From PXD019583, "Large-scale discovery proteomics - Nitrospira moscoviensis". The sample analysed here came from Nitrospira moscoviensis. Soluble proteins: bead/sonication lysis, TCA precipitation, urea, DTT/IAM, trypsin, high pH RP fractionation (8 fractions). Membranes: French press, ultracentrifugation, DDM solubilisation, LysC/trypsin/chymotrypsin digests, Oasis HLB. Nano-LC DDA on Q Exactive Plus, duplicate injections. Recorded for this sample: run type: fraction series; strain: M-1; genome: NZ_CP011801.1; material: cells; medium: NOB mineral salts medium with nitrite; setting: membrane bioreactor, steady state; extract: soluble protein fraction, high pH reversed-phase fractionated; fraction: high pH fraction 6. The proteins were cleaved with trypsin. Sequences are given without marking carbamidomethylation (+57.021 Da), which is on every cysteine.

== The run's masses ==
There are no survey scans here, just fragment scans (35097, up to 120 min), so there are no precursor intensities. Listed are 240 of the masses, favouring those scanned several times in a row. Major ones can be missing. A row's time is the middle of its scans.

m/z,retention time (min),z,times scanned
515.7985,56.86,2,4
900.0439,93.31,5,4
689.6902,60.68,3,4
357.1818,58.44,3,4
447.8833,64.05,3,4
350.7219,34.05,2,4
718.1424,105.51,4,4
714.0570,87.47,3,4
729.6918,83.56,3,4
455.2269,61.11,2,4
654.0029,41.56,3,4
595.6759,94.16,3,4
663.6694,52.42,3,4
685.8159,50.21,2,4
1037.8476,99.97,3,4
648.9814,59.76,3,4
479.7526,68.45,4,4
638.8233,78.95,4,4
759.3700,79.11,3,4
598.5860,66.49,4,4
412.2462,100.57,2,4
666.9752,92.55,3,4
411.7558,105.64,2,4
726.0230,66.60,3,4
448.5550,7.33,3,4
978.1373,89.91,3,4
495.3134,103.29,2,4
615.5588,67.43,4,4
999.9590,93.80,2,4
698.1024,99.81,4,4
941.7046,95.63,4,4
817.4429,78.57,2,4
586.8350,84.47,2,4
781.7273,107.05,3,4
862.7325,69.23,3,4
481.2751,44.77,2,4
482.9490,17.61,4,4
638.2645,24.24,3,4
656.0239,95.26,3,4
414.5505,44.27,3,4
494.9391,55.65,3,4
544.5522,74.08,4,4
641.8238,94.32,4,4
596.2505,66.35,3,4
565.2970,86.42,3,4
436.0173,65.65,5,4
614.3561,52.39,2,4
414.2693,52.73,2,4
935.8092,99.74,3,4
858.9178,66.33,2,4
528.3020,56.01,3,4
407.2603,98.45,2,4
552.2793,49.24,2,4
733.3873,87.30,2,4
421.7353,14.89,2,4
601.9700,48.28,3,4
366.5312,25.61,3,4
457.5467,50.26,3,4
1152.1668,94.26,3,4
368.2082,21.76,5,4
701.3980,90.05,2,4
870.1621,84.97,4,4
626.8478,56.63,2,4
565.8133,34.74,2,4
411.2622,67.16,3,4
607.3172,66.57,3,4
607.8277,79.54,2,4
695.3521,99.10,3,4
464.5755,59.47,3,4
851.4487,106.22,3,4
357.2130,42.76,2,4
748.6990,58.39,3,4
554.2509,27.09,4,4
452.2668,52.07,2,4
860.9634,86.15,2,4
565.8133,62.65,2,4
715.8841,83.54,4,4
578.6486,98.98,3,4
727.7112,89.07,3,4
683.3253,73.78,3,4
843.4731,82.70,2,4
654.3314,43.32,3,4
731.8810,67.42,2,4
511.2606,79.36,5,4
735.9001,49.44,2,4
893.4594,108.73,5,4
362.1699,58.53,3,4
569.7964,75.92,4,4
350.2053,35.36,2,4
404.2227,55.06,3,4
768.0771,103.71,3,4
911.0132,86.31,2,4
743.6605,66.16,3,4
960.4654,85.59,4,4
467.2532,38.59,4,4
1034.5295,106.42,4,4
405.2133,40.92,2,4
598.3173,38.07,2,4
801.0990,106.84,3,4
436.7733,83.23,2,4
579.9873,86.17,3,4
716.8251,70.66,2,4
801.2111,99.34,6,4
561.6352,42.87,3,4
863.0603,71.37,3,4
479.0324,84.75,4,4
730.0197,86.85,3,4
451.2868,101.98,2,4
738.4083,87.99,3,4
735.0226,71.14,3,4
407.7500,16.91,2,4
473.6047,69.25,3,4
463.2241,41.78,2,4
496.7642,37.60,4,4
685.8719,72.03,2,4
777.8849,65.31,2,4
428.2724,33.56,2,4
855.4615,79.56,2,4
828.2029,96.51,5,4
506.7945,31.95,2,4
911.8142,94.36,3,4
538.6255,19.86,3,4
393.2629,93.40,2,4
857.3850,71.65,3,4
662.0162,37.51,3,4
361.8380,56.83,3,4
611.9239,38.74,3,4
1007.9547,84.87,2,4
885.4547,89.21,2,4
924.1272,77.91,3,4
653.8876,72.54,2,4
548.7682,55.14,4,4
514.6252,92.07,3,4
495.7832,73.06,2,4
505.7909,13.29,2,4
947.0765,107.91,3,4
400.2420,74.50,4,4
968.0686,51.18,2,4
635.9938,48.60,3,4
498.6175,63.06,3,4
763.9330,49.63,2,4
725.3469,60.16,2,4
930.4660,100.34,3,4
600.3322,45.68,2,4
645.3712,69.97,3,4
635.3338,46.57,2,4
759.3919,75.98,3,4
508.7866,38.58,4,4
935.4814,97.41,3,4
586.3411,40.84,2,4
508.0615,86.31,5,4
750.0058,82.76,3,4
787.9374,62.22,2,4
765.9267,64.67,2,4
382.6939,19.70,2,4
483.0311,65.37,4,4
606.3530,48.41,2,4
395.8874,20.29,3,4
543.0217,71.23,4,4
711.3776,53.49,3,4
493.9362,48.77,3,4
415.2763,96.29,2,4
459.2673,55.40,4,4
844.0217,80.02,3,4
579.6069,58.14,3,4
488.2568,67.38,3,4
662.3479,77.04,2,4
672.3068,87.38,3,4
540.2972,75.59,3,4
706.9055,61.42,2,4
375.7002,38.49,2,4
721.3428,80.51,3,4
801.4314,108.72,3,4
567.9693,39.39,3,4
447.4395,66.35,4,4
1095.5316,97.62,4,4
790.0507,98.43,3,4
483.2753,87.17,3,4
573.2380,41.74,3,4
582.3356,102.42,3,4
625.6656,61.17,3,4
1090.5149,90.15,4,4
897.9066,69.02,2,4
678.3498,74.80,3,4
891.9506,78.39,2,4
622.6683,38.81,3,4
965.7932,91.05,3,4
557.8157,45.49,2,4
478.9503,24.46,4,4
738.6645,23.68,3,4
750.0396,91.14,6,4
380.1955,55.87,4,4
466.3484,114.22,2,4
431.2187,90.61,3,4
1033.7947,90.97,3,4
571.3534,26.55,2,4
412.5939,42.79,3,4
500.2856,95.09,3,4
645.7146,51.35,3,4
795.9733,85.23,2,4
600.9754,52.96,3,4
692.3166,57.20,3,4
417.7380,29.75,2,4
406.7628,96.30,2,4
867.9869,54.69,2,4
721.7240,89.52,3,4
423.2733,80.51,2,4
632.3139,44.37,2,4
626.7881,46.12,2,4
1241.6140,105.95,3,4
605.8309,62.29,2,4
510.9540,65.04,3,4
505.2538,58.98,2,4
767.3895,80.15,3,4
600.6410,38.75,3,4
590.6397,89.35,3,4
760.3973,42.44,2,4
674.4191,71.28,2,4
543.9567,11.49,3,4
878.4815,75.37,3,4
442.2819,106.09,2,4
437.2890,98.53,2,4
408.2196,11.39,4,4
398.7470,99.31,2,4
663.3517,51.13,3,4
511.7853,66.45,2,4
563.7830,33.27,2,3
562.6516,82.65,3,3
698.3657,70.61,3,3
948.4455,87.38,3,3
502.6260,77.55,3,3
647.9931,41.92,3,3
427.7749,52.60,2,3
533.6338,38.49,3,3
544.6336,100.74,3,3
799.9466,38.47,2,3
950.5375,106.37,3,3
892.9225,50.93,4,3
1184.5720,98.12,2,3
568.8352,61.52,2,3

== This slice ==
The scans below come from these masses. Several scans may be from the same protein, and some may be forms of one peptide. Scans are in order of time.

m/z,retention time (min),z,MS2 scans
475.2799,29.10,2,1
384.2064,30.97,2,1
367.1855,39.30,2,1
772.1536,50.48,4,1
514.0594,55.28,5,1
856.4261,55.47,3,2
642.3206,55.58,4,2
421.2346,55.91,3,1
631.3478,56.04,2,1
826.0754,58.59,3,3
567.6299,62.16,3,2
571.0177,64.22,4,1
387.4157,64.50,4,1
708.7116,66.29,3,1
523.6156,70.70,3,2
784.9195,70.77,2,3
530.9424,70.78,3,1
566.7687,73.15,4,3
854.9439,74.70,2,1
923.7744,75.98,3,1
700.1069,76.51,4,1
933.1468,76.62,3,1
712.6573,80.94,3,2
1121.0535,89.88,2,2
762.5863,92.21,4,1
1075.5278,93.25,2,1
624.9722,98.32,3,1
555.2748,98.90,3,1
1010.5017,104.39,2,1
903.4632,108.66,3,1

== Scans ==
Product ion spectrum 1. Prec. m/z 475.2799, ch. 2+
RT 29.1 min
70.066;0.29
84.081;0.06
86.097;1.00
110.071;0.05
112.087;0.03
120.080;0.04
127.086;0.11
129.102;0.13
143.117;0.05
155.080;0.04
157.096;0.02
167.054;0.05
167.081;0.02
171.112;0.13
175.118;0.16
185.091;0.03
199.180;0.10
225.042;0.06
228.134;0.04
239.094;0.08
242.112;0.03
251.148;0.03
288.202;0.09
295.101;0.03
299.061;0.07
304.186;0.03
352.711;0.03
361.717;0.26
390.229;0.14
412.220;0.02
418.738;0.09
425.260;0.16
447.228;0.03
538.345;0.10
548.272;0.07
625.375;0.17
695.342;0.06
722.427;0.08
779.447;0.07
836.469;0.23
Match: LGGPSLHLR (prob. 0.99)
From: Putative NiFe hydrogenase large subunit (NITMOv2_1640, A0A088NAA0)
Fragment annotation:
- immonium P, 70.066
- immonium L/I, 86.097
- immonium H, 110.071
- immonium R-NH3, 112.087
- int. GP-CO, 127.086
- a2, 143.117
- int. GP, 155.080
- int. PS-CO, 157.096
- int. PS-H2O, 167.081
- b2, 171.112
- y1, 175.118
- int. PS, 185.091
- b3, 228.134
- int. GPS, 242.112
- int. LH, 251.148
- y2, 288.202
- y5-H2O^2+, 304.186
- y6-H2O^2+, 352.711
- y6^2+, 361.717
- y7^2+, 390.229
- b5, 412.220
- y8^2+, 418.738
- y3, 425.260
- y4, 538.345
- y5, 625.375
- y6, 722.427
- y7, 779.447
- y8, 836.469

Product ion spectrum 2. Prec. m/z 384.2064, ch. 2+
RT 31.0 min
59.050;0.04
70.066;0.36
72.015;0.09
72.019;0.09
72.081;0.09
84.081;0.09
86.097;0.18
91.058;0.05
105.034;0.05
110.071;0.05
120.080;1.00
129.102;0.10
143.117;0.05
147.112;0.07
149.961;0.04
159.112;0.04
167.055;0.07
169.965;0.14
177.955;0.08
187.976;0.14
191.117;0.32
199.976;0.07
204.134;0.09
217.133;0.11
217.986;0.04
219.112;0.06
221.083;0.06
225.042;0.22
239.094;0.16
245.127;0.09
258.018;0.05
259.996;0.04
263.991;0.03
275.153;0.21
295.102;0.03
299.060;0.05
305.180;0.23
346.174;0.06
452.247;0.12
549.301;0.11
Match: FAPFTGK (prob. 0.99)
From: Putative NiFe hydrogenase large subunit (NITMOv2_1640, A0A088NAA0)
Fragment annotation:
- immonium P, 70.066
- immonium K-NH3, 84.081
- immonium F, 120.080
- y1-H2O, 129.102
- y1, 147.112
- a2, 191.117
- y2, 204.134
- int. PF-CO, 217.133
- b2, 219.112
- int. PF, 245.127
- y5^2+, 275.153
- y3, 305.180
- int. PFT, 346.174
- y4, 452.247
- y5, 549.301

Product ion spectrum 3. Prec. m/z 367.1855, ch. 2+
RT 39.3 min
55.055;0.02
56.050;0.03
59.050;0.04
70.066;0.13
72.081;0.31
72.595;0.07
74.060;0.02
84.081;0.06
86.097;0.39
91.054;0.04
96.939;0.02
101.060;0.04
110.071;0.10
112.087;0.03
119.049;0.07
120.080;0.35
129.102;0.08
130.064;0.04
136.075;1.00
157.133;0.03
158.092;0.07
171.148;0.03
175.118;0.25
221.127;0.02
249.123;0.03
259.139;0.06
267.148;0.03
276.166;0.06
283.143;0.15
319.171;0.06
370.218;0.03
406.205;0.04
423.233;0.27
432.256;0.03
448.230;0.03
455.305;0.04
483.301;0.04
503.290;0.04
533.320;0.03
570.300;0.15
Match: [+42.0106]-MAGLSGR (prob. 0.95)
From: Cytochrome c-type biogenesis protein H Ig-like domain-containing protein (NITMOv2_1744, A0A0K2GBB5)
Fragment annotation:
- immonium L/I, 86.097
- immonium R-NH3, 112.087
- y1-NH3, 158.092
- y1, 175.118
- y3, 319.171
- y4, 432.256

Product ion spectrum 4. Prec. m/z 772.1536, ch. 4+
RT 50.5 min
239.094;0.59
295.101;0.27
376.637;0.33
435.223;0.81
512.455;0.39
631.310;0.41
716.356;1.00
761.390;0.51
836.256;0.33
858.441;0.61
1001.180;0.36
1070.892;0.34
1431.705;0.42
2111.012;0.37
Match: VAHGCTVHQSIAVAPTVGITLNPPPPHDAK picked at isotope +1 (prob. 0.60)
From: OsmC family protein (NITMOv2_3956, A0A0K2GHA5), if the peptide is right
Fragment annotation:
- b12^2+, 631.310
- b14^2+, 716.356
- y7, 761.390
- y8, 858.441
- b14, 1431.705

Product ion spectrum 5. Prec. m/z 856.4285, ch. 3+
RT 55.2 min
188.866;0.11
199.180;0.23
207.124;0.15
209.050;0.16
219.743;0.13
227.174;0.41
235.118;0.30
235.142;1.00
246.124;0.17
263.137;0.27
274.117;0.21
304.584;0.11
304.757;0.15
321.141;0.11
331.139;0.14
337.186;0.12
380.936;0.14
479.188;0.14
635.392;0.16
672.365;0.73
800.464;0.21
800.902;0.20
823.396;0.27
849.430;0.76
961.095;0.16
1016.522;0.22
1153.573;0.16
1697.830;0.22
Match: YVSWGYLPHEDKYQKPTIEGR picked at isotope +1 (prob. 0.90)
From: Putative NiFe hydrogenase large subunit (NITMOv2_1640, A0A088NAA0)
Fragment annotation:
- int. PH-CO, 207.124
- int. PH, 235.118
- a2, 235.142
- int. SW-CO, 246.124
- b2, 263.137
- int. SW, 274.117
- int. SWG, 331.139
- int. PHED, 479.188
- y6, 672.365
- y7, 800.464
- y13^2+, 800.902
- y14^2+, 849.430

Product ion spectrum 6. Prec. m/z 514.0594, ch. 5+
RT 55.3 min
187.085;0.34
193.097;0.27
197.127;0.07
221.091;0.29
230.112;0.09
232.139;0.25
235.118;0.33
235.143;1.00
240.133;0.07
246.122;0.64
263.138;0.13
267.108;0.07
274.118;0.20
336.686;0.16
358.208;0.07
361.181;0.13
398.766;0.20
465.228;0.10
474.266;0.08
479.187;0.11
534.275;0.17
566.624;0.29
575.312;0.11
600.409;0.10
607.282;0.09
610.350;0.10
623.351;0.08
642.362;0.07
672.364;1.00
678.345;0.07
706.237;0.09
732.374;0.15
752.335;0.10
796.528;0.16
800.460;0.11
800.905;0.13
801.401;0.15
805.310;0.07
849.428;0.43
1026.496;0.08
Match: YVSWGYLPHEDKYQKPTIEGR (prob. 0.99)
From: Putative NiFe hydrogenase large subunit (NITMOv2_1640, A0A088NAA0)
Fragment annotation:
- int. GY-CO, 193.097
- int. GY, 221.091
- y2, 232.139
- int. PH, 235.118
- a2, 235.143
- int. SW-CO, 246.122
- b2, 263.138
- int. HE, 267.108
- int. SW, 274.118
- y6^2+, 336.686
- y3, 361.181
- y4, 474.266
- int. PHED, 479.187
- y13^3+, 534.275
- y14^3+, 566.624
- y5, 575.312
- int. PHEDK, 607.282
- y6, 672.364
- y12^2+, 732.374
- y7, 800.460
- y13^2+, 800.905
- y13^2+ 13C, 801.401
- y14^2+, 849.428

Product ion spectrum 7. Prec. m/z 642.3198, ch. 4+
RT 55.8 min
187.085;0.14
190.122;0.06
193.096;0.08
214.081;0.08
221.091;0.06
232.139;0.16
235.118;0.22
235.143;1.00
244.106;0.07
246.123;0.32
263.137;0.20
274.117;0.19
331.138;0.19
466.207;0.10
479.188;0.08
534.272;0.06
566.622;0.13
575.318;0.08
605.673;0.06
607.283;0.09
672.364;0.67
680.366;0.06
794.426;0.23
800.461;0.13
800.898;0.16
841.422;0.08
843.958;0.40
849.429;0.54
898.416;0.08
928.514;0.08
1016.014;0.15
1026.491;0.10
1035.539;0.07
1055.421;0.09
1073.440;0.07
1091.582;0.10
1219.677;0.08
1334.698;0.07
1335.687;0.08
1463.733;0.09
Same neutral mass as scan 6, in a different charge state. Recurring here: scan 6's y2, y5, y6, y7, y13^2+, y13^3+, y14^2+ and y14^3+.
Match: YVSWGYLPHEDKYQKPTIEGR (prob. 0.99)
From: Putative NiFe hydrogenase large subunit (NITMOv2_1640, A0A088NAA0)
Fragment annotation:
- int. GY-CO, 193.096
- int. GY, 221.091
- y2, 232.139
- int. PH, 235.118
- a2, 235.143
- int. WG, 244.106
- int. SW-CO, 246.123
- b2, 263.137
- int. SW, 274.117
- int. SWG, 331.138
- int. PHED, 479.188
- y13^3+, 534.272
- y14^3+, 566.622
- y5, 575.318
- int. PHEDK, 607.283
- y6, 672.364
- y7, 800.461
- y13^2+, 800.898
- y14^2+, 849.429
- y8, 928.514
- y17^2+, 1016.014
- y9, 1091.582
- y10, 1219.677
- y11, 1334.698
- y12, 1463.733

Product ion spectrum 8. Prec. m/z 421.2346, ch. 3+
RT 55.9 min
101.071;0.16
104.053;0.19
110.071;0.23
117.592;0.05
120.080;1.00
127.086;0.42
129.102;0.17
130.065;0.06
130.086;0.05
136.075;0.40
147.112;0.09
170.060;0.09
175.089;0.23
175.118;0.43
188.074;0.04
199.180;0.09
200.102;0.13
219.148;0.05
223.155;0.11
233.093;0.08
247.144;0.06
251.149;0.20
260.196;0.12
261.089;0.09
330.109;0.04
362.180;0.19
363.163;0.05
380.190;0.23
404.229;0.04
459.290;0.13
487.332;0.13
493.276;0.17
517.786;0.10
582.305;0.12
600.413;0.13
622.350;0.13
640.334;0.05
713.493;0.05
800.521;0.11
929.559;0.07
Match: HLEIFYAQLK (prob. 0.99)
From: Uncharacterized protein (NITMOv2_0428, A0A0K2G7L1)
Fragment annotation:
- immonium Q, 101.071
- immonium H, 110.071
- immonium F, 120.080
- y1-H2O, 129.102
- y1-NH3, 130.086
- immonium Y, 136.075
- y1, 147.112
- int. AQ, 200.102
- a2, 223.155
- b4^2+, 247.144
- b2, 251.149
- y2, 260.196
- b3-H2O, 362.180
- int. YAQ, 363.163
- b3, 380.190
- y4, 459.290
- b4, 493.276
- y5, 622.350
- b5, 640.334

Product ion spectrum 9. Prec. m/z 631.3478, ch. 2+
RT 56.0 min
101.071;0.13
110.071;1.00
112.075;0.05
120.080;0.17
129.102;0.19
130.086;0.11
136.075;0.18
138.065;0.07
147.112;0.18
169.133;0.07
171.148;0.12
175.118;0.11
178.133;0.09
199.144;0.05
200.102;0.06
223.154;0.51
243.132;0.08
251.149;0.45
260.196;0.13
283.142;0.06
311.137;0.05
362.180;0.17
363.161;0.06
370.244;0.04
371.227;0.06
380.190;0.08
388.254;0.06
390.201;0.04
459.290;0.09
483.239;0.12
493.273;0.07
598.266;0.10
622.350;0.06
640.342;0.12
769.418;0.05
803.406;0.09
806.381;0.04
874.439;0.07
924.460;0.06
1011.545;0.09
The same neutral mass as scan 8, at another charge and at about the same time. Shared peaks include that scan's b2, b3, b4, b5, y1, y2, y4 and y5.
Match: HLEIFYAQLK (prob. 0.99)
From: Uncharacterized protein (NITMOv2_0428, A0A0K2G7L1)
Fragment annotation:
- immonium Q, 101.071
- immonium H, 110.071
- immonium F, 120.080
- y1-H2O, 129.102
- y1-NH3, 130.086
- immonium Y, 136.075
- y1, 147.112
- int. AQ, 200.102
- a2, 223.154
- int. LE, 243.132
- b2, 251.149
- y2, 260.196
- int. FY-CO, 283.142
- int. FY, 311.137
- b3-H2O, 362.180
- int. YAQ, 363.161
- y3-H2O, 370.244
- y3-NH3, 371.227
- b3, 380.190
- y3, 388.254
- int. EIF, 390.201
- y4, 459.290
- b4, 493.273
- y5, 622.350
- b5, 640.342
- y6, 769.418
- b6, 803.406
- b7, 874.439
- y8, 1011.545

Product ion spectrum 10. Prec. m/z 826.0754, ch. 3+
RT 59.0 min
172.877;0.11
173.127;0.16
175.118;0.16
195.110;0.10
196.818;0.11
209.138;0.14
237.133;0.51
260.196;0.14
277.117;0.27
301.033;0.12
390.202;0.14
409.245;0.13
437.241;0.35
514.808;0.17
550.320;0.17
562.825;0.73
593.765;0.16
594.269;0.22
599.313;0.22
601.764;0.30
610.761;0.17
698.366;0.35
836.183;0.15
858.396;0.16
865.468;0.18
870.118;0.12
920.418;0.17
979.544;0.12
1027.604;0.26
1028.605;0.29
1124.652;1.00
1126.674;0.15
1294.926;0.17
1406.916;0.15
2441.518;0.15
Match: none found

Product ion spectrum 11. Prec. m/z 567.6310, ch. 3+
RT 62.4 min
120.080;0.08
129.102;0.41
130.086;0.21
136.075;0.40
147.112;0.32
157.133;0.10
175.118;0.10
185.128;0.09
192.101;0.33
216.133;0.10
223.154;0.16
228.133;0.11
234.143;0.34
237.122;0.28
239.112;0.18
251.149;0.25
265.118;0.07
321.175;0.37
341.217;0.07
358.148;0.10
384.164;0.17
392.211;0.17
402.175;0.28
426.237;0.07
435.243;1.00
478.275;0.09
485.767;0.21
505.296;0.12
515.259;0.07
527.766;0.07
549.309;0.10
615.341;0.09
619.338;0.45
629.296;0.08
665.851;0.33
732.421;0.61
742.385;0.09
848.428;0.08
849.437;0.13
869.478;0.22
Match: IAADPALQWEQFRR (prob. 0.60)
From: Uncharacterized protein (NITMOv2_0428, A0A0K2G7L1), if the peptide is right
Fragment annotation:
- immonium F, 120.080
- a2, 157.133
- y1, 175.118
- b2, 185.128
- y10^2+, 665.851

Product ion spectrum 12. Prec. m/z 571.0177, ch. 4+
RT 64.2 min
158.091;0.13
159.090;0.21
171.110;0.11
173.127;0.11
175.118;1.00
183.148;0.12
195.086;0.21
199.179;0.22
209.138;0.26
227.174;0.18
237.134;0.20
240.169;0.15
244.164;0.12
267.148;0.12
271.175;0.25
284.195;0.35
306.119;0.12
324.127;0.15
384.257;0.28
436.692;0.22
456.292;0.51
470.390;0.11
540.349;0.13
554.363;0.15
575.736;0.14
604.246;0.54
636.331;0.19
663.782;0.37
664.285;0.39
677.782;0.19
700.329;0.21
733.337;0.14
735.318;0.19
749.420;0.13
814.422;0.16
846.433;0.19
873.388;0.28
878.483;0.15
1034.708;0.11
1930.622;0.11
Match: HGEPWQHYDGFILDM[+15.9949]YKK picked at isotope +1 (prob. 0.90)
From: Putative NiFe hydrogenase large subunit (NITMOv2_1640, A0A088NAA0)
Fragment annotation:
- immonium W, 159.090
- b2, 195.086
- b3-H2O, 306.119
- b3, 324.127
- b7^2+, 436.692
- b9^2+, 575.736
- b10^2+, 604.246
- y5-CH4SO, 636.331
- b11^2+, 677.782
- y5, 700.329
- b6, 735.318
- y6-CH4SO, 749.420

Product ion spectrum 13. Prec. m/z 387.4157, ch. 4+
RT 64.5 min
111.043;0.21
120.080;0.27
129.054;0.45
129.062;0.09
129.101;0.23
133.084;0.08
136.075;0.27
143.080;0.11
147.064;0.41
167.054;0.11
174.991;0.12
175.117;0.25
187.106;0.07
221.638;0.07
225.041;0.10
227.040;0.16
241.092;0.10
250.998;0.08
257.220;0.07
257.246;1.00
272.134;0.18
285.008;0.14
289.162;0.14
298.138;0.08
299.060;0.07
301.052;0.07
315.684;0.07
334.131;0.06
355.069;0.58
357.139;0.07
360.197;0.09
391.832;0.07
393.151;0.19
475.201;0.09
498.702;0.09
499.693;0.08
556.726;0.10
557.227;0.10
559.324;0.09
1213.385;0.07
Match: none found

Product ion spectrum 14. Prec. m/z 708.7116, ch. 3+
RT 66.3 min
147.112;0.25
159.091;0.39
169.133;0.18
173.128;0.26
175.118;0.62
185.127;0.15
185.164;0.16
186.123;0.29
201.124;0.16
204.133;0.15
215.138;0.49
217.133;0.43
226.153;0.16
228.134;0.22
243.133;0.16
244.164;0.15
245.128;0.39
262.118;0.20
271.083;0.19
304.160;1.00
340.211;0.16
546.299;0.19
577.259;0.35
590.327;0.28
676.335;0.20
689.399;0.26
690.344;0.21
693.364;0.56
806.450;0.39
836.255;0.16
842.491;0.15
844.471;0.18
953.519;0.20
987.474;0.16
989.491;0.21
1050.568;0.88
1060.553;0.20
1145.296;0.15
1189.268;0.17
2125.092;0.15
Match: KQIGYVQQEPFLFNGTVR (prob. 0.90)
From: Multidrug resistance ABC transporter ATP-binding and permease (NITMOv2_2407, A0A0K2GDZ0)
Fragment annotation:
- y1, 175.118
- y5, 546.299
- b5, 590.327
- y6-NH3, 676.335
- b6, 689.399
- y6, 693.364
- y7, 806.450
- y8, 953.519
- y9, 1050.568

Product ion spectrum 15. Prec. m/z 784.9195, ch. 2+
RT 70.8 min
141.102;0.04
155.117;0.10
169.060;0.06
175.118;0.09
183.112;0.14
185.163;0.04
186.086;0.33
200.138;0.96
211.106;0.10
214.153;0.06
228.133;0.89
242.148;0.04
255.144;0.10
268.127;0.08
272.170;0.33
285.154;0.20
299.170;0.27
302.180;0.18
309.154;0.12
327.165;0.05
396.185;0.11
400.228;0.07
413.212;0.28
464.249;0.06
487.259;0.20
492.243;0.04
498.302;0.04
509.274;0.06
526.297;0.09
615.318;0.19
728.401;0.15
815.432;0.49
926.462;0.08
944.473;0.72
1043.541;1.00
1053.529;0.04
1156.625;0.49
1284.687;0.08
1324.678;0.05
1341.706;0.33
Match: NLGQIVESLQSQPR (prob. 0.99)
From: Putative NiFe hydrogenase large subunit (NITMOv2_1640, A0A088NAA0)
Fragment annotation:
- y1, 175.118
- int. GQ, 186.086
- a2, 200.138
- b2-NH3, 211.106
- int. QI-CO, 214.153
- b2, 228.133
- int. QI, 242.148
- y2-NH3, 255.144
- b3-NH3, 268.127
- y2, 272.170
- b3, 285.154
- int. LGQ, 299.170
- b4-NH3, 396.185
- y3, 400.228
- b4, 413.212
- y4, 487.259
- a5, 498.302
- b5-NH3, 509.274
- b5, 526.297
- y5, 615.318
- y6, 728.401
- y7, 815.432
- y8-H2O, 926.462
- y8, 944.473
- y9, 1043.541
- y10, 1156.625
- y11, 1284.687
- y12-NH3, 1324.678
- y12, 1341.706

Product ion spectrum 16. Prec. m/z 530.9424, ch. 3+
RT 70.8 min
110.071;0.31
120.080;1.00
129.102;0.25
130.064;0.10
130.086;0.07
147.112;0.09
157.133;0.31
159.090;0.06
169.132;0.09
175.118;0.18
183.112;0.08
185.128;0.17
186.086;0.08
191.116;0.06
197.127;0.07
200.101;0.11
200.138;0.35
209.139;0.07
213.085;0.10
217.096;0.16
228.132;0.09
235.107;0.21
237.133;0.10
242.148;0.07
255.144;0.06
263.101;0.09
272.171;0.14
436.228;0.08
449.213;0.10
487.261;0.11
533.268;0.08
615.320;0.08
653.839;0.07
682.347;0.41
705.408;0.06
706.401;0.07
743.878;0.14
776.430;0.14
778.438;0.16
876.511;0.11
Against scan 15, this peptide measures about 21.98 Da heavier. Recurring here: scan 15's b2, y1, y2, y4 and y5.
Match: NLGQIVESLQSQPR with a sodium ion in place of a proton (+21.982 Da); the site is not settled (prob. 0.90)
From: Putative NiFe hydrogenase large subunit (NITMOv2_1640, A0A088NAA0)
Fragment annotation:
- y1, 175.118
- a2, 200.138
- b2, 228.132
- y2-NH3, 255.144
- y2, 272.171
- y11^3+, 436.228
- y4, 487.261
- y9^2+, 533.268
- y5, 615.320
- y11^2+, 653.839
- y12^2+, 682.347

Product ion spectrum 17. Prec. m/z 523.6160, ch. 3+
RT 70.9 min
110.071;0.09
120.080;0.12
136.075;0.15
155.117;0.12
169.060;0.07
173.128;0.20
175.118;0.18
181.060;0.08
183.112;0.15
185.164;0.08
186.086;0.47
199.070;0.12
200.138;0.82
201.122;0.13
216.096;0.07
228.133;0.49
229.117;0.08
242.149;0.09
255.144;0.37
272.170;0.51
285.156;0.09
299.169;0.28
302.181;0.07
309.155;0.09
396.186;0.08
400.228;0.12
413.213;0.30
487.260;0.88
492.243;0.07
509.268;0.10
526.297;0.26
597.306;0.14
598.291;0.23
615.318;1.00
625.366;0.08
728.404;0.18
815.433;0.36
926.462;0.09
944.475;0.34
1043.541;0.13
Same neutral mass as scan 15, in a different charge state and at about the same time. The peaks in common include that scan's y2, y3, y4, y5, y6, y7, y8 and y9.
Match: NLGQIVESLQSQPR (prob. 0.99)
From: Putative NiFe hydrogenase large subunit (NITMOv2_1640, A0A088NAA0)
Fragment annotation:
- int. SL-CO, 173.128
- y1, 175.118
- int. SL-H2O, 183.112
- int. GQ, 186.086
- a2, 200.138
- int. SL, 201.122
- int. QS, 216.096
- b2, 228.133
- int. VE, 229.117
- int. QI, 242.149
- y2-NH3, 255.144
- y2, 272.170
- b3, 285.156
- int. LGQ, 299.169
- b4-NH3, 396.186
- y3, 400.228
- b4, 413.213
- y4, 487.260
- b5-NH3, 509.268
- b5, 526.297
- y5-H2O, 597.306
- y5-NH3, 598.291
- y5, 615.318
- b6, 625.366
- y6, 728.404
- y7, 815.433
- y8-H2O, 926.462
- y8, 944.475
- y9, 1043.541

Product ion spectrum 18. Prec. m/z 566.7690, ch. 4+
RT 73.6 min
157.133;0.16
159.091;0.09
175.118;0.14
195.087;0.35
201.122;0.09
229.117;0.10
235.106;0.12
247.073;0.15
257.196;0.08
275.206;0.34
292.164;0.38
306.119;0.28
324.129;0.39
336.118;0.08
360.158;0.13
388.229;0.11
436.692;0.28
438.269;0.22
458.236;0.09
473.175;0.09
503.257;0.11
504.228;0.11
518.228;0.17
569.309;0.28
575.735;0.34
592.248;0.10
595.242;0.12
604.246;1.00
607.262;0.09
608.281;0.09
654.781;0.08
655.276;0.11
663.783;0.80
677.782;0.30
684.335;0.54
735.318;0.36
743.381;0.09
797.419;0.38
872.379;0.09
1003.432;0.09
Match: HGEPWQHYDGFILDMYKK (prob. 0.99)
From: Putative NiFe hydrogenase large subunit (NITMOv2_1640, A0A088NAA0)
Fragment annotation:
- immonium W, 159.091
- b2, 195.087
- int. LD-CO, 201.122
- int. LD, 229.117
- int. DM, 247.073
- y2-H2O, 257.196
- y2, 275.206
- int. YK, 292.164
- b3-H2O, 306.119
- b3, 324.129
- int. YDG, 336.118
- int. LDM, 360.158
- b7^2+, 436.692
- y3, 438.269
- int. HYDG, 473.175
- b8^2+, 518.228
- y4, 569.309
- b9^2+, 575.735
- b10-H2O^2+, 595.242
- b10^2+, 604.246
- b5, 607.262
- b11^2+, 677.782
- y5, 684.335
- b6, 735.318
- y6, 797.419
- b7, 872.379

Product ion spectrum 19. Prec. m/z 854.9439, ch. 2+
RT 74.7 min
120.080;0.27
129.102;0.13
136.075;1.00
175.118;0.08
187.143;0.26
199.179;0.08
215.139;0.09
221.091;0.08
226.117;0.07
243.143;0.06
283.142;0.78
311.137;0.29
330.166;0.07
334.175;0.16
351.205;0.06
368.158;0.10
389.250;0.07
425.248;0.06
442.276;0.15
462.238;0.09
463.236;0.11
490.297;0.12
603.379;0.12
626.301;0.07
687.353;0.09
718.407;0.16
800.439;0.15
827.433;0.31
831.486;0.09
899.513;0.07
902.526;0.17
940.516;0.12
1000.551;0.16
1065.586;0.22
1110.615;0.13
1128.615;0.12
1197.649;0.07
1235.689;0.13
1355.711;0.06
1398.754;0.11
Match: YFYGLYAIDLTNKK (prob. 0.99)
From: Putative NiFe hydrogenase large subunit (NITMOv2_1640, A0A088NAA0)
Fragment annotation:
- immonium F, 120.080
- y1-H2O, 129.102
- immonium Y, 136.075
- int. LT-CO, 187.143
- int. LT, 215.139
- int. YG, 221.091
- int. NK, 243.143
- a2, 283.142
- b2, 311.137
- int. DLT, 330.166
- int. YGL, 334.175
- int. FYG, 368.158
- y3, 389.250
- y4, 490.297
- y5, 603.379
- b5-H2O, 626.301
- y6, 718.407
- y7, 831.486
- y8, 902.526
- y9, 1065.586
- y11, 1235.689
- y12, 1398.754

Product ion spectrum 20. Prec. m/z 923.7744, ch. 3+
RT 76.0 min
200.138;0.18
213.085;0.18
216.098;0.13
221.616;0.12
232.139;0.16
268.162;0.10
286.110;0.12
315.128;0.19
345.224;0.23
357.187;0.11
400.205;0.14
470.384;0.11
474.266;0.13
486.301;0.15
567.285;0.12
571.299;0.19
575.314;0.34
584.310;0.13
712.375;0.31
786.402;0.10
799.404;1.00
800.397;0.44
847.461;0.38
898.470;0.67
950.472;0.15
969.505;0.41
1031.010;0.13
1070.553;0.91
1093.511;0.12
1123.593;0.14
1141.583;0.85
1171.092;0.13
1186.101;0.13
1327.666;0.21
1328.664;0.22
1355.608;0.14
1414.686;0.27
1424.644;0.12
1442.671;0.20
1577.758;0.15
Match: AKGNNVTDFSGTYSWATAVSHTELGR (prob. 0.99)
From: Putative NiFe hydrogenase large subunit (NITMOv2_1640, A0A088NAA0)
Fragment annotation:
- b2, 200.138
- y2, 232.139
- y3, 345.224
- y7^2+, 400.205
- y4, 474.266
- b6-NH3, 567.285
- y11^2+, 571.299
- y5, 575.314
- b6, 584.310
- y6, 712.375
- y7, 799.404
- b8, 800.397
- y8, 898.470
- y9, 969.505
- y10, 1070.553
- y20^2+, 1093.511
- y11-H2O, 1123.593
- y11, 1141.583
- y12, 1327.666
- y12 13C, 1328.664
- b13, 1355.608
- y13, 1414.686
- b14-H2O, 1424.644
- b14, 1442.671
- y14, 1577.758

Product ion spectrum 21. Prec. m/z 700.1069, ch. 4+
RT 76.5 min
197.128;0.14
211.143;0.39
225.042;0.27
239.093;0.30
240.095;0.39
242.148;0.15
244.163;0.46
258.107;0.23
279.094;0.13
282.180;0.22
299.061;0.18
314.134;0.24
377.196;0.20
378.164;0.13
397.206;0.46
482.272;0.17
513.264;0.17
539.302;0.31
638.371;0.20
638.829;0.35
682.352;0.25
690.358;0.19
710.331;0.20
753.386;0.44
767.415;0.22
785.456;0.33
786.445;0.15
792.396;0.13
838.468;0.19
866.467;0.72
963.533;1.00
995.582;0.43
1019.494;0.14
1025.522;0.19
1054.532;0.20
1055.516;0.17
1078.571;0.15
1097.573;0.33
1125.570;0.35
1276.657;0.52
Match: RGPIEEALMGAPIADPTDPVEVGHVAR (prob. 0.90)
From: Putative NiFe hydrogenase large subunit (NITMOv2_1640, A0A088NAA0)
Fragment annotation:
- int. PV, 197.128
- int. PI, 211.143
- int. API, 282.180
- int. DPT, 314.134
- b7^2+, 377.196
- int. GPIE, 397.206
- y9^2+, 482.272
- y5, 539.302
- y6, 638.371
- y12^2+, 638.829
- b6, 682.352
- b7, 753.386
- y7, 767.415
- b8, 866.467
- y9, 963.533
- b10, 1054.532
- y10, 1078.571
- a11, 1097.573
- b11, 1125.570
- y12, 1276.657

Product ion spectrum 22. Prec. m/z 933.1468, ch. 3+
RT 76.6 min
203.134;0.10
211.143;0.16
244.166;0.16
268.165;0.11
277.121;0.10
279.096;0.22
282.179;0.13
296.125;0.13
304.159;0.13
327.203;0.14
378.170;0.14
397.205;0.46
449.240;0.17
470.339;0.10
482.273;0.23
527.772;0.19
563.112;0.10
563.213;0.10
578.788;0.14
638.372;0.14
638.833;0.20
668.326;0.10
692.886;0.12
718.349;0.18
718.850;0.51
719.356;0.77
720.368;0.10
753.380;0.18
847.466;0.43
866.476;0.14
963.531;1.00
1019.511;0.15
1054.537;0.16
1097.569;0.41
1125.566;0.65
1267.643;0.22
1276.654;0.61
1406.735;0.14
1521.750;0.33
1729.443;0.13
The same neutral mass as scan 21, in a different charge state and at about the same time. The peaks in common include scan 21's b8, b10, b11, y6, y9, y9^2+, y12 and y12^2+.
Match: RGPIEEALMGAPIADPTDPVEVGHVAR (prob. 0.90)
From: Putative NiFe hydrogenase large subunit (NITMOv2_1640, A0A088NAA0)
Fragment annotation:
- int. PI, 211.143
- int. GPI, 268.165
- int. API, 282.179
- int. GPIE, 397.205
- y9^2+, 482.273
- b10^2+, 527.772
- y6, 638.372
- y12^2+, 638.833
- b7, 753.380
- b8, 866.476
- y9, 963.531
- b10, 1054.537
- a11, 1097.569
- b11, 1125.566
- b25-H2O^2+, 1267.643
- y12, 1276.654
- b14, 1406.735
- b15, 1521.750

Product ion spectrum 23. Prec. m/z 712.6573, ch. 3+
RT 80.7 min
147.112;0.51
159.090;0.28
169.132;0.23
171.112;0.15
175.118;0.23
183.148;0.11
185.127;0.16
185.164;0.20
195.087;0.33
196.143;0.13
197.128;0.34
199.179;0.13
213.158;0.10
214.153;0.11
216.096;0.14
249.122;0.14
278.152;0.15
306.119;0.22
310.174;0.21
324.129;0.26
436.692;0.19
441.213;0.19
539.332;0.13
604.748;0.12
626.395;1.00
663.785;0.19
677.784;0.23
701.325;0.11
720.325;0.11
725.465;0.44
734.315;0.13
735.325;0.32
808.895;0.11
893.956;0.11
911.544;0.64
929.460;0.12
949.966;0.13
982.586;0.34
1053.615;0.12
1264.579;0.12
Against scan 18, this peptide measures about 128.10 Da lighter. The peaks in common include scan 18's b2, b3, b6, b7^2+ and b11^2+. Moved by the same mass: scan 18's y2 to 147.112 (y1 here), y3 to 310.174 (y2 here), y4 to 441.213 (y3 here).
Match: HGEPWQHYDGFILDMYK (prob. 0.99)
From: Putative NiFe hydrogenase large subunit (NITMOv2_1640, A0A088NAA0)
Fragment annotation:
- y1, 147.112
- immonium W, 159.090
- b2, 195.087
- b3-H2O, 306.119
- y2, 310.174
- b3, 324.129
- b7^2+, 436.692
- y3, 441.213
- b11^2+, 677.784
- y11^2+, 701.325
- b12^2+, 734.315
- b6, 735.325
- y10, 1264.579

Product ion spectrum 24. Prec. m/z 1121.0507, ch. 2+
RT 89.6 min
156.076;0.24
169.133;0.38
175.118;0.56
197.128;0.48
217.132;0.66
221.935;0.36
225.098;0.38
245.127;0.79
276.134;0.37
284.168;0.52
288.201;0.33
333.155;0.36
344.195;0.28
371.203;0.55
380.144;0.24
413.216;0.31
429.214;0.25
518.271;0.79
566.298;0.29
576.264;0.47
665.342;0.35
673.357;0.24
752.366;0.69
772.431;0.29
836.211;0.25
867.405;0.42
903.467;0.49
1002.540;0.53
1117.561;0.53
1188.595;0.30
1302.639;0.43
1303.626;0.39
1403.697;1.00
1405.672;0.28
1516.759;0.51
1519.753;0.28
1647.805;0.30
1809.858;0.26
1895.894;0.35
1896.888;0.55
Match: FPVSYEITNADVMVQGAELR picked at isotope +2 (prob. 0.99)
From: Cytochrome c-type biogenesis protein H Ig-like domain-containing protein (NITMOv2_1744, A0A0K2GBB5)
Fragment annotation:
- int. PV-CO, 169.133
- y1, 175.118
- int. PV, 197.128
- a2, 217.132
- b2, 245.127
- y2, 288.201
- b3, 344.195
- int. SYE, 380.144
- b4-H2O, 413.216
- int. PVSYE, 576.264
- y6, 673.357
- y7, 772.431
- y8, 903.467
- y9, 1002.540
- y10, 1117.561
- y11, 1188.595
- y12, 1302.639
- y13, 1403.697
- y14, 1516.759
- y17, 1895.894
- y17 13C, 1896.888

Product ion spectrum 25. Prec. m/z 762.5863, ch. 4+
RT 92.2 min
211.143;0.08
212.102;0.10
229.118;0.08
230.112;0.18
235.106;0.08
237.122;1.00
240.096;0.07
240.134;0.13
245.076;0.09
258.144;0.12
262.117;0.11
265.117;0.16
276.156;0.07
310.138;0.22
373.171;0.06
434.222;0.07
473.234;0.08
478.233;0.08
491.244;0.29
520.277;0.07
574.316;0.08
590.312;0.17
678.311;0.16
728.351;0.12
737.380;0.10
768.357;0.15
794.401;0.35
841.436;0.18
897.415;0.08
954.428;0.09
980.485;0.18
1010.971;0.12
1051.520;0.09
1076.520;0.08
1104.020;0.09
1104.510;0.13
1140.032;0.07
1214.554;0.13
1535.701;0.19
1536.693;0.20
Match: TYEDFNAWLDEKPSHGNSDLGFYWR (prob. 0.90)
From: Putative NiFe hydrogenase large subunit (NITMOv2_1640, A0A088NAA0)
Fragment annotation:
- a2, 237.122
- b2, 265.117
- int. DEK, 373.171
- y5, 728.351
- y13^2+, 768.357
- y6, 841.436
- y16^2+, 954.428
- y17^2+, 1010.971
- y18^2+, 1104.020
- y10, 1214.554
- y13, 1535.701
- y13 13C, 1536.693

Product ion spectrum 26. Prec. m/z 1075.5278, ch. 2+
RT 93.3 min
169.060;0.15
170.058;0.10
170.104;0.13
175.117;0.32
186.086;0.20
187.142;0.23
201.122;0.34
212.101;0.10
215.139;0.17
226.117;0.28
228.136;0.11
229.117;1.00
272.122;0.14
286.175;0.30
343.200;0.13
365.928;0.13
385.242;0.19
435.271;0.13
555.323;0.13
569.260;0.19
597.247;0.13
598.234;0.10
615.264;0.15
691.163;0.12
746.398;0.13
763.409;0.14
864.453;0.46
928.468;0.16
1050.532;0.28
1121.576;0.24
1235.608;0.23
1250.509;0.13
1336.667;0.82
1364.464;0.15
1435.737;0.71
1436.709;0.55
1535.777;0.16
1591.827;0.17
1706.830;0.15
Match: VEVDN[+0.9840]GVVTNAWTQAELFR picked at isotope +1 (prob. 0.90)
From: Putative NiFe hydrogenase large subunit (NITMOv2_1640, A0A088NAA0)
Fragment annotation:
- y1, 175.117
- int. NA, 186.086
- a2, 201.122
- b2, 229.117
- int. N[+0.9840]GV, 272.122
- y3, 435.271
- b6-H2O, 597.247
- b6-NH3, 598.234
- b6, 615.264
- y6-NH3, 746.398
- y6, 763.409
- y7, 864.453
- y8, 1050.532
- y9, 1121.576
- y10, 1235.608
- y11, 1336.667
- y12, 1435.737
- y14, 1591.827
- y15, 1706.830

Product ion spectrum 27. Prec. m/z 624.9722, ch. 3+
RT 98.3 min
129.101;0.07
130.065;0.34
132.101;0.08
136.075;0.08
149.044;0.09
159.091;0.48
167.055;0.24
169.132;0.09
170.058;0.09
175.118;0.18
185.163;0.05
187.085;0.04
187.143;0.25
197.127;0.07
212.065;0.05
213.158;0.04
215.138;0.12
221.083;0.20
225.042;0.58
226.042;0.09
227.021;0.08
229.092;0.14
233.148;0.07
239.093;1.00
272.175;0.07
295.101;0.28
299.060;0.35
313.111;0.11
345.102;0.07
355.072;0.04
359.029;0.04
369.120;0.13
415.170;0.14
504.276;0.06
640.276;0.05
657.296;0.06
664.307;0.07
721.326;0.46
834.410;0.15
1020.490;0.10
Match: NNWLEPVWLGCSLER (prob. 0.99)
From: Putative NiFe hydrogenase large subunit (NITMOv2_1640, A0A088NAA0)
Fragment annotation:
- immonium W, 159.091
- y1, 175.118
- b2-NH3, 212.065
- b2, 229.092
- b3, 415.170
- y4, 504.276
- b5-NH3, 640.276
- b5, 657.296
- y5, 664.307
- y6, 721.326
- y7, 834.410
- y8, 1020.490

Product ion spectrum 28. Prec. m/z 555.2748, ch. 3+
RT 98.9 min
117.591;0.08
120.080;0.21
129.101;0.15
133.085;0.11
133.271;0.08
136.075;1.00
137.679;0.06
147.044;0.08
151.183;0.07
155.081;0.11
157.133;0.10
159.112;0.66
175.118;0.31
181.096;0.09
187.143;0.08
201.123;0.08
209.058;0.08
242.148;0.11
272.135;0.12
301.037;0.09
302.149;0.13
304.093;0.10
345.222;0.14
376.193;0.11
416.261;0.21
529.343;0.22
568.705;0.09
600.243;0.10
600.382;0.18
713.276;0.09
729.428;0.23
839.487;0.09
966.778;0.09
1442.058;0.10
Match: MGDMASTLQEALAGIR (prob. 0.90)
From: Lipid A export ATP-binding/permease protein MsbA (msbA, A0A0K2GGG4)
Fragment annotation:
- y1, 175.118
- int. LAG, 242.148
- b3, 304.093
- y3, 345.222
- y4, 416.261
- y5, 529.343
- y6, 600.382
- y7, 729.428
- y8-H2O, 839.487

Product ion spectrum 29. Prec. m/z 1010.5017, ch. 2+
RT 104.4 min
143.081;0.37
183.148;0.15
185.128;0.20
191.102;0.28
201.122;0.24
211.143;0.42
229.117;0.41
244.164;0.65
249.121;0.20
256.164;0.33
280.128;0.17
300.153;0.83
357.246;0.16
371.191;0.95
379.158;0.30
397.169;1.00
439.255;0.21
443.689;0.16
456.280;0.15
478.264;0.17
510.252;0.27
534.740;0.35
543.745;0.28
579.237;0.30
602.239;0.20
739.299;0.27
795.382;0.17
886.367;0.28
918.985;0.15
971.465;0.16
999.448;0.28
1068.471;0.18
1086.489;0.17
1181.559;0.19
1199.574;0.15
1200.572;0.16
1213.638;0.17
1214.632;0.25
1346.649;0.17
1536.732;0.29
Match: AALDLPPEYDHFLSLFTA (prob. 0.90)
From: Uncharacterized protein (NITMOv2_0428, A0A0K2G7L1)
Fragment annotation:
- b2, 143.081
- y2, 191.102
- b3, 256.164
- b4, 371.191
- y13, 1536.732

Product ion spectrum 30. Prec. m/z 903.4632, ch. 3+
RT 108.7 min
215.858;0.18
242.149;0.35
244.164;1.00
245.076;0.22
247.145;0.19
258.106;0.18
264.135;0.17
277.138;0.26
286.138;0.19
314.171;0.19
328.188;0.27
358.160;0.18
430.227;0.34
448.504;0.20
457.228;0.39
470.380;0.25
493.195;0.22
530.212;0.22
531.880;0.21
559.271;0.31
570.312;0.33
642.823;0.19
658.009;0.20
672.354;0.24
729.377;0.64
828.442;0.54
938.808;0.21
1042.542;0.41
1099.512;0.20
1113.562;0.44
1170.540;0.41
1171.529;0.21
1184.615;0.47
Match: LVDELGDLEDAIQLAADVVGIEGEPK (prob. 0.99)
From: Putative Peptidase S49, signal peptide peptidase SppA (NITMOv2_0360, A0A0K2G741)
Fragment annotation:
- int. IQ, 242.149
- y2, 244.164
- int. DE, 245.076
- int. AAD, 258.106
- int. LGD, 286.138
- int. DVV, 314.171
- b3, 328.188
- int. DEL, 358.160
- y4, 430.227
- b4, 457.228
- y5, 559.271
- b5, 570.312
- y6, 672.354
- y7, 729.377
- y8, 828.442
- y10, 1042.542
- b10, 1099.512
- y11, 1113.562
- b11, 1170.540
- y12, 1184.615

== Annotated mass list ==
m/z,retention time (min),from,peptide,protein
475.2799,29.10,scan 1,LGGPSLHLR,Putative NiFe hydrogenase large subunit (A0A088NAA0)
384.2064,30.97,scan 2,FAPFTGK,Putative NiFe hydrogenase large subunit (A0A088NAA0)
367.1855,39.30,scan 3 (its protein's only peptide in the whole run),[+42.0106]-MAGLSGR,Cytochrome c-type biogenesis protein H Ig-like domain-containing protein (A0A0K2GBB5) (rests on one peptide)
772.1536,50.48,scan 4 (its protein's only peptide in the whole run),VAHGCTVHQSIAVAPTVGITLNPPPPHDAK picked at isotope +1 (uncertain),"OsmC family protein (A0A0K2GHA5), if the peptide is right (rests on one peptide)"
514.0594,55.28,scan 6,YVSWGYLPHEDKYQKPTIEGR,Putative NiFe hydrogenase large subunit (A0A088NAA0)
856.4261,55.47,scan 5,YVSWGYLPHEDKYQKPTIEGR picked at isotope +1,Putative NiFe hydrogenase large subunit (A0A088NAA0)
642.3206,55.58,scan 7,YVSWGYLPHEDKYQKPTIEGR,Putative NiFe hydrogenase large subunit (A0A088NAA0)
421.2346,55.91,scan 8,HLEIFYAQLK,Uncharacterized protein (A0A0K2G7L1)
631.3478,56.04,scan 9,HLEIFYAQLK,Uncharacterized protein (A0A0K2G7L1)
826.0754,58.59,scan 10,no label,-
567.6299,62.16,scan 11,IAADPALQWEQFRR (uncertain),"Uncharacterized protein (A0A0K2G7L1), if the peptide is right"
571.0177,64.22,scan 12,HGEPWQHYDGFILDM[+15.9949]YKK picked at isotope +1,Putative NiFe hydrogenase large subunit (A0A088NAA0)
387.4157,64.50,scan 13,no label,-
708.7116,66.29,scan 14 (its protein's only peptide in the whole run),KQIGYVQQEPFLFNGTVR,Multidrug resistance ABC transporter ATP-binding and permease (A0A0K2GDZ0) (rests on one peptide)
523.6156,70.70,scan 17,NLGQIVESLQSQPR,Putative NiFe hydrogenase large subunit (A0A088NAA0)
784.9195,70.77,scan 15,NLGQIVESLQSQPR,Putative NiFe hydrogenase large subunit (A0A088NAA0)
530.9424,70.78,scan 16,NLGQIVESLQSQPR + a sodium ion in place of a proton (+21.982 Da) (site open),Putative NiFe hydrogenase large subunit (A0A088NAA0)
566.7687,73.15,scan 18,HGEPWQHYDGFILDMYKK,Putative NiFe hydrogenase large subunit (A0A088NAA0)
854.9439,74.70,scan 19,YFYGLYAIDLTNKK,Putative NiFe hydrogenase large subunit (A0A088NAA0)
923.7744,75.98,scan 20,AKGNNVTDFSGTYSWATAVSHTELGR,Putative NiFe hydrogenase large subunit (A0A088NAA0)
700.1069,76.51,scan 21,RGPIEEALMGAPIADPTDPVEVGHVAR,Putative NiFe hydrogenase large subunit (A0A088NAA0)
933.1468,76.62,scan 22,RGPIEEALMGAPIADPTDPVEVGHVAR,Putative NiFe hydrogenase large subunit (A0A088NAA0)
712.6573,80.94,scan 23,HGEPWQHYDGFILDMYK,Putative NiFe hydrogenase large subunit (A0A088NAA0)
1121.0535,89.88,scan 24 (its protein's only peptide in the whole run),FPVSYEITNADVMVQGAELR picked at isotope +2,Cytochrome c-type biogenesis protein H Ig-like domain-containing protein (A0A0K2GBB5) (rests on one peptide)
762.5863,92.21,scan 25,TYEDFNAWLDEKPSHGNSDLGFYWR,Putative NiFe hydrogenase large subunit (A0A088NAA0)
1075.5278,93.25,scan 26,VEVDN[+0.9840]GVVTNAWTQAELFR picked at isotope +1,Putative NiFe hydrogenase large subunit (A0A088NAA0)
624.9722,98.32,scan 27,NNWLEPVWLGCSLER,Putative NiFe hydrogenase large subunit (A0A088NAA0)
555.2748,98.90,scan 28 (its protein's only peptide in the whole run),MGDMASTLQEALAGIR,msbA (rests on one peptide)
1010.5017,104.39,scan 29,AALDLPPEYDHFLSLFTA,Uncharacterized protein (A0A0K2G7L1)
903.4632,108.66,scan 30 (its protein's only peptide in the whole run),LVDELGDLEDAIQLAADVVGIEGEPK,"Putative Peptidase S49, signal peptide peptidase SppA (A0A0K2G741) (rests on one peptide)"

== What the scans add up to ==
- Scans 1, 2, 5, 6, 7, 12, 15, 16, 17, 18, 19, 20, 21, 22, 23, 25, 26 and 27: 12 peptides of Putative NiFe hydrogenase large subunit (NITMOv2_1640, A0A088NAA0). These scans cover residues 22-40, 94-121, 135-141, 196-210, 216-240, 257-277, 328-353, 369-395 and 478-504 of its 531 residues.
- Scans 3 and 24: 2 peptides of Cytochrome c-type biogenesis protein H Ig-like domain-containing protein (NITMOv2_1744, A0A0K2GBB5). These scans cover residues 1-7 and 84-103 of its 150 residues.
- Scans 8, 9 and 29: 2 peptides of Uncharacterized protein (NITMOv2_0428, A0A0K2G7L1). These scans cover residues 22-31 and 97-114 of its 114 residues. Scan 11 may belong here too.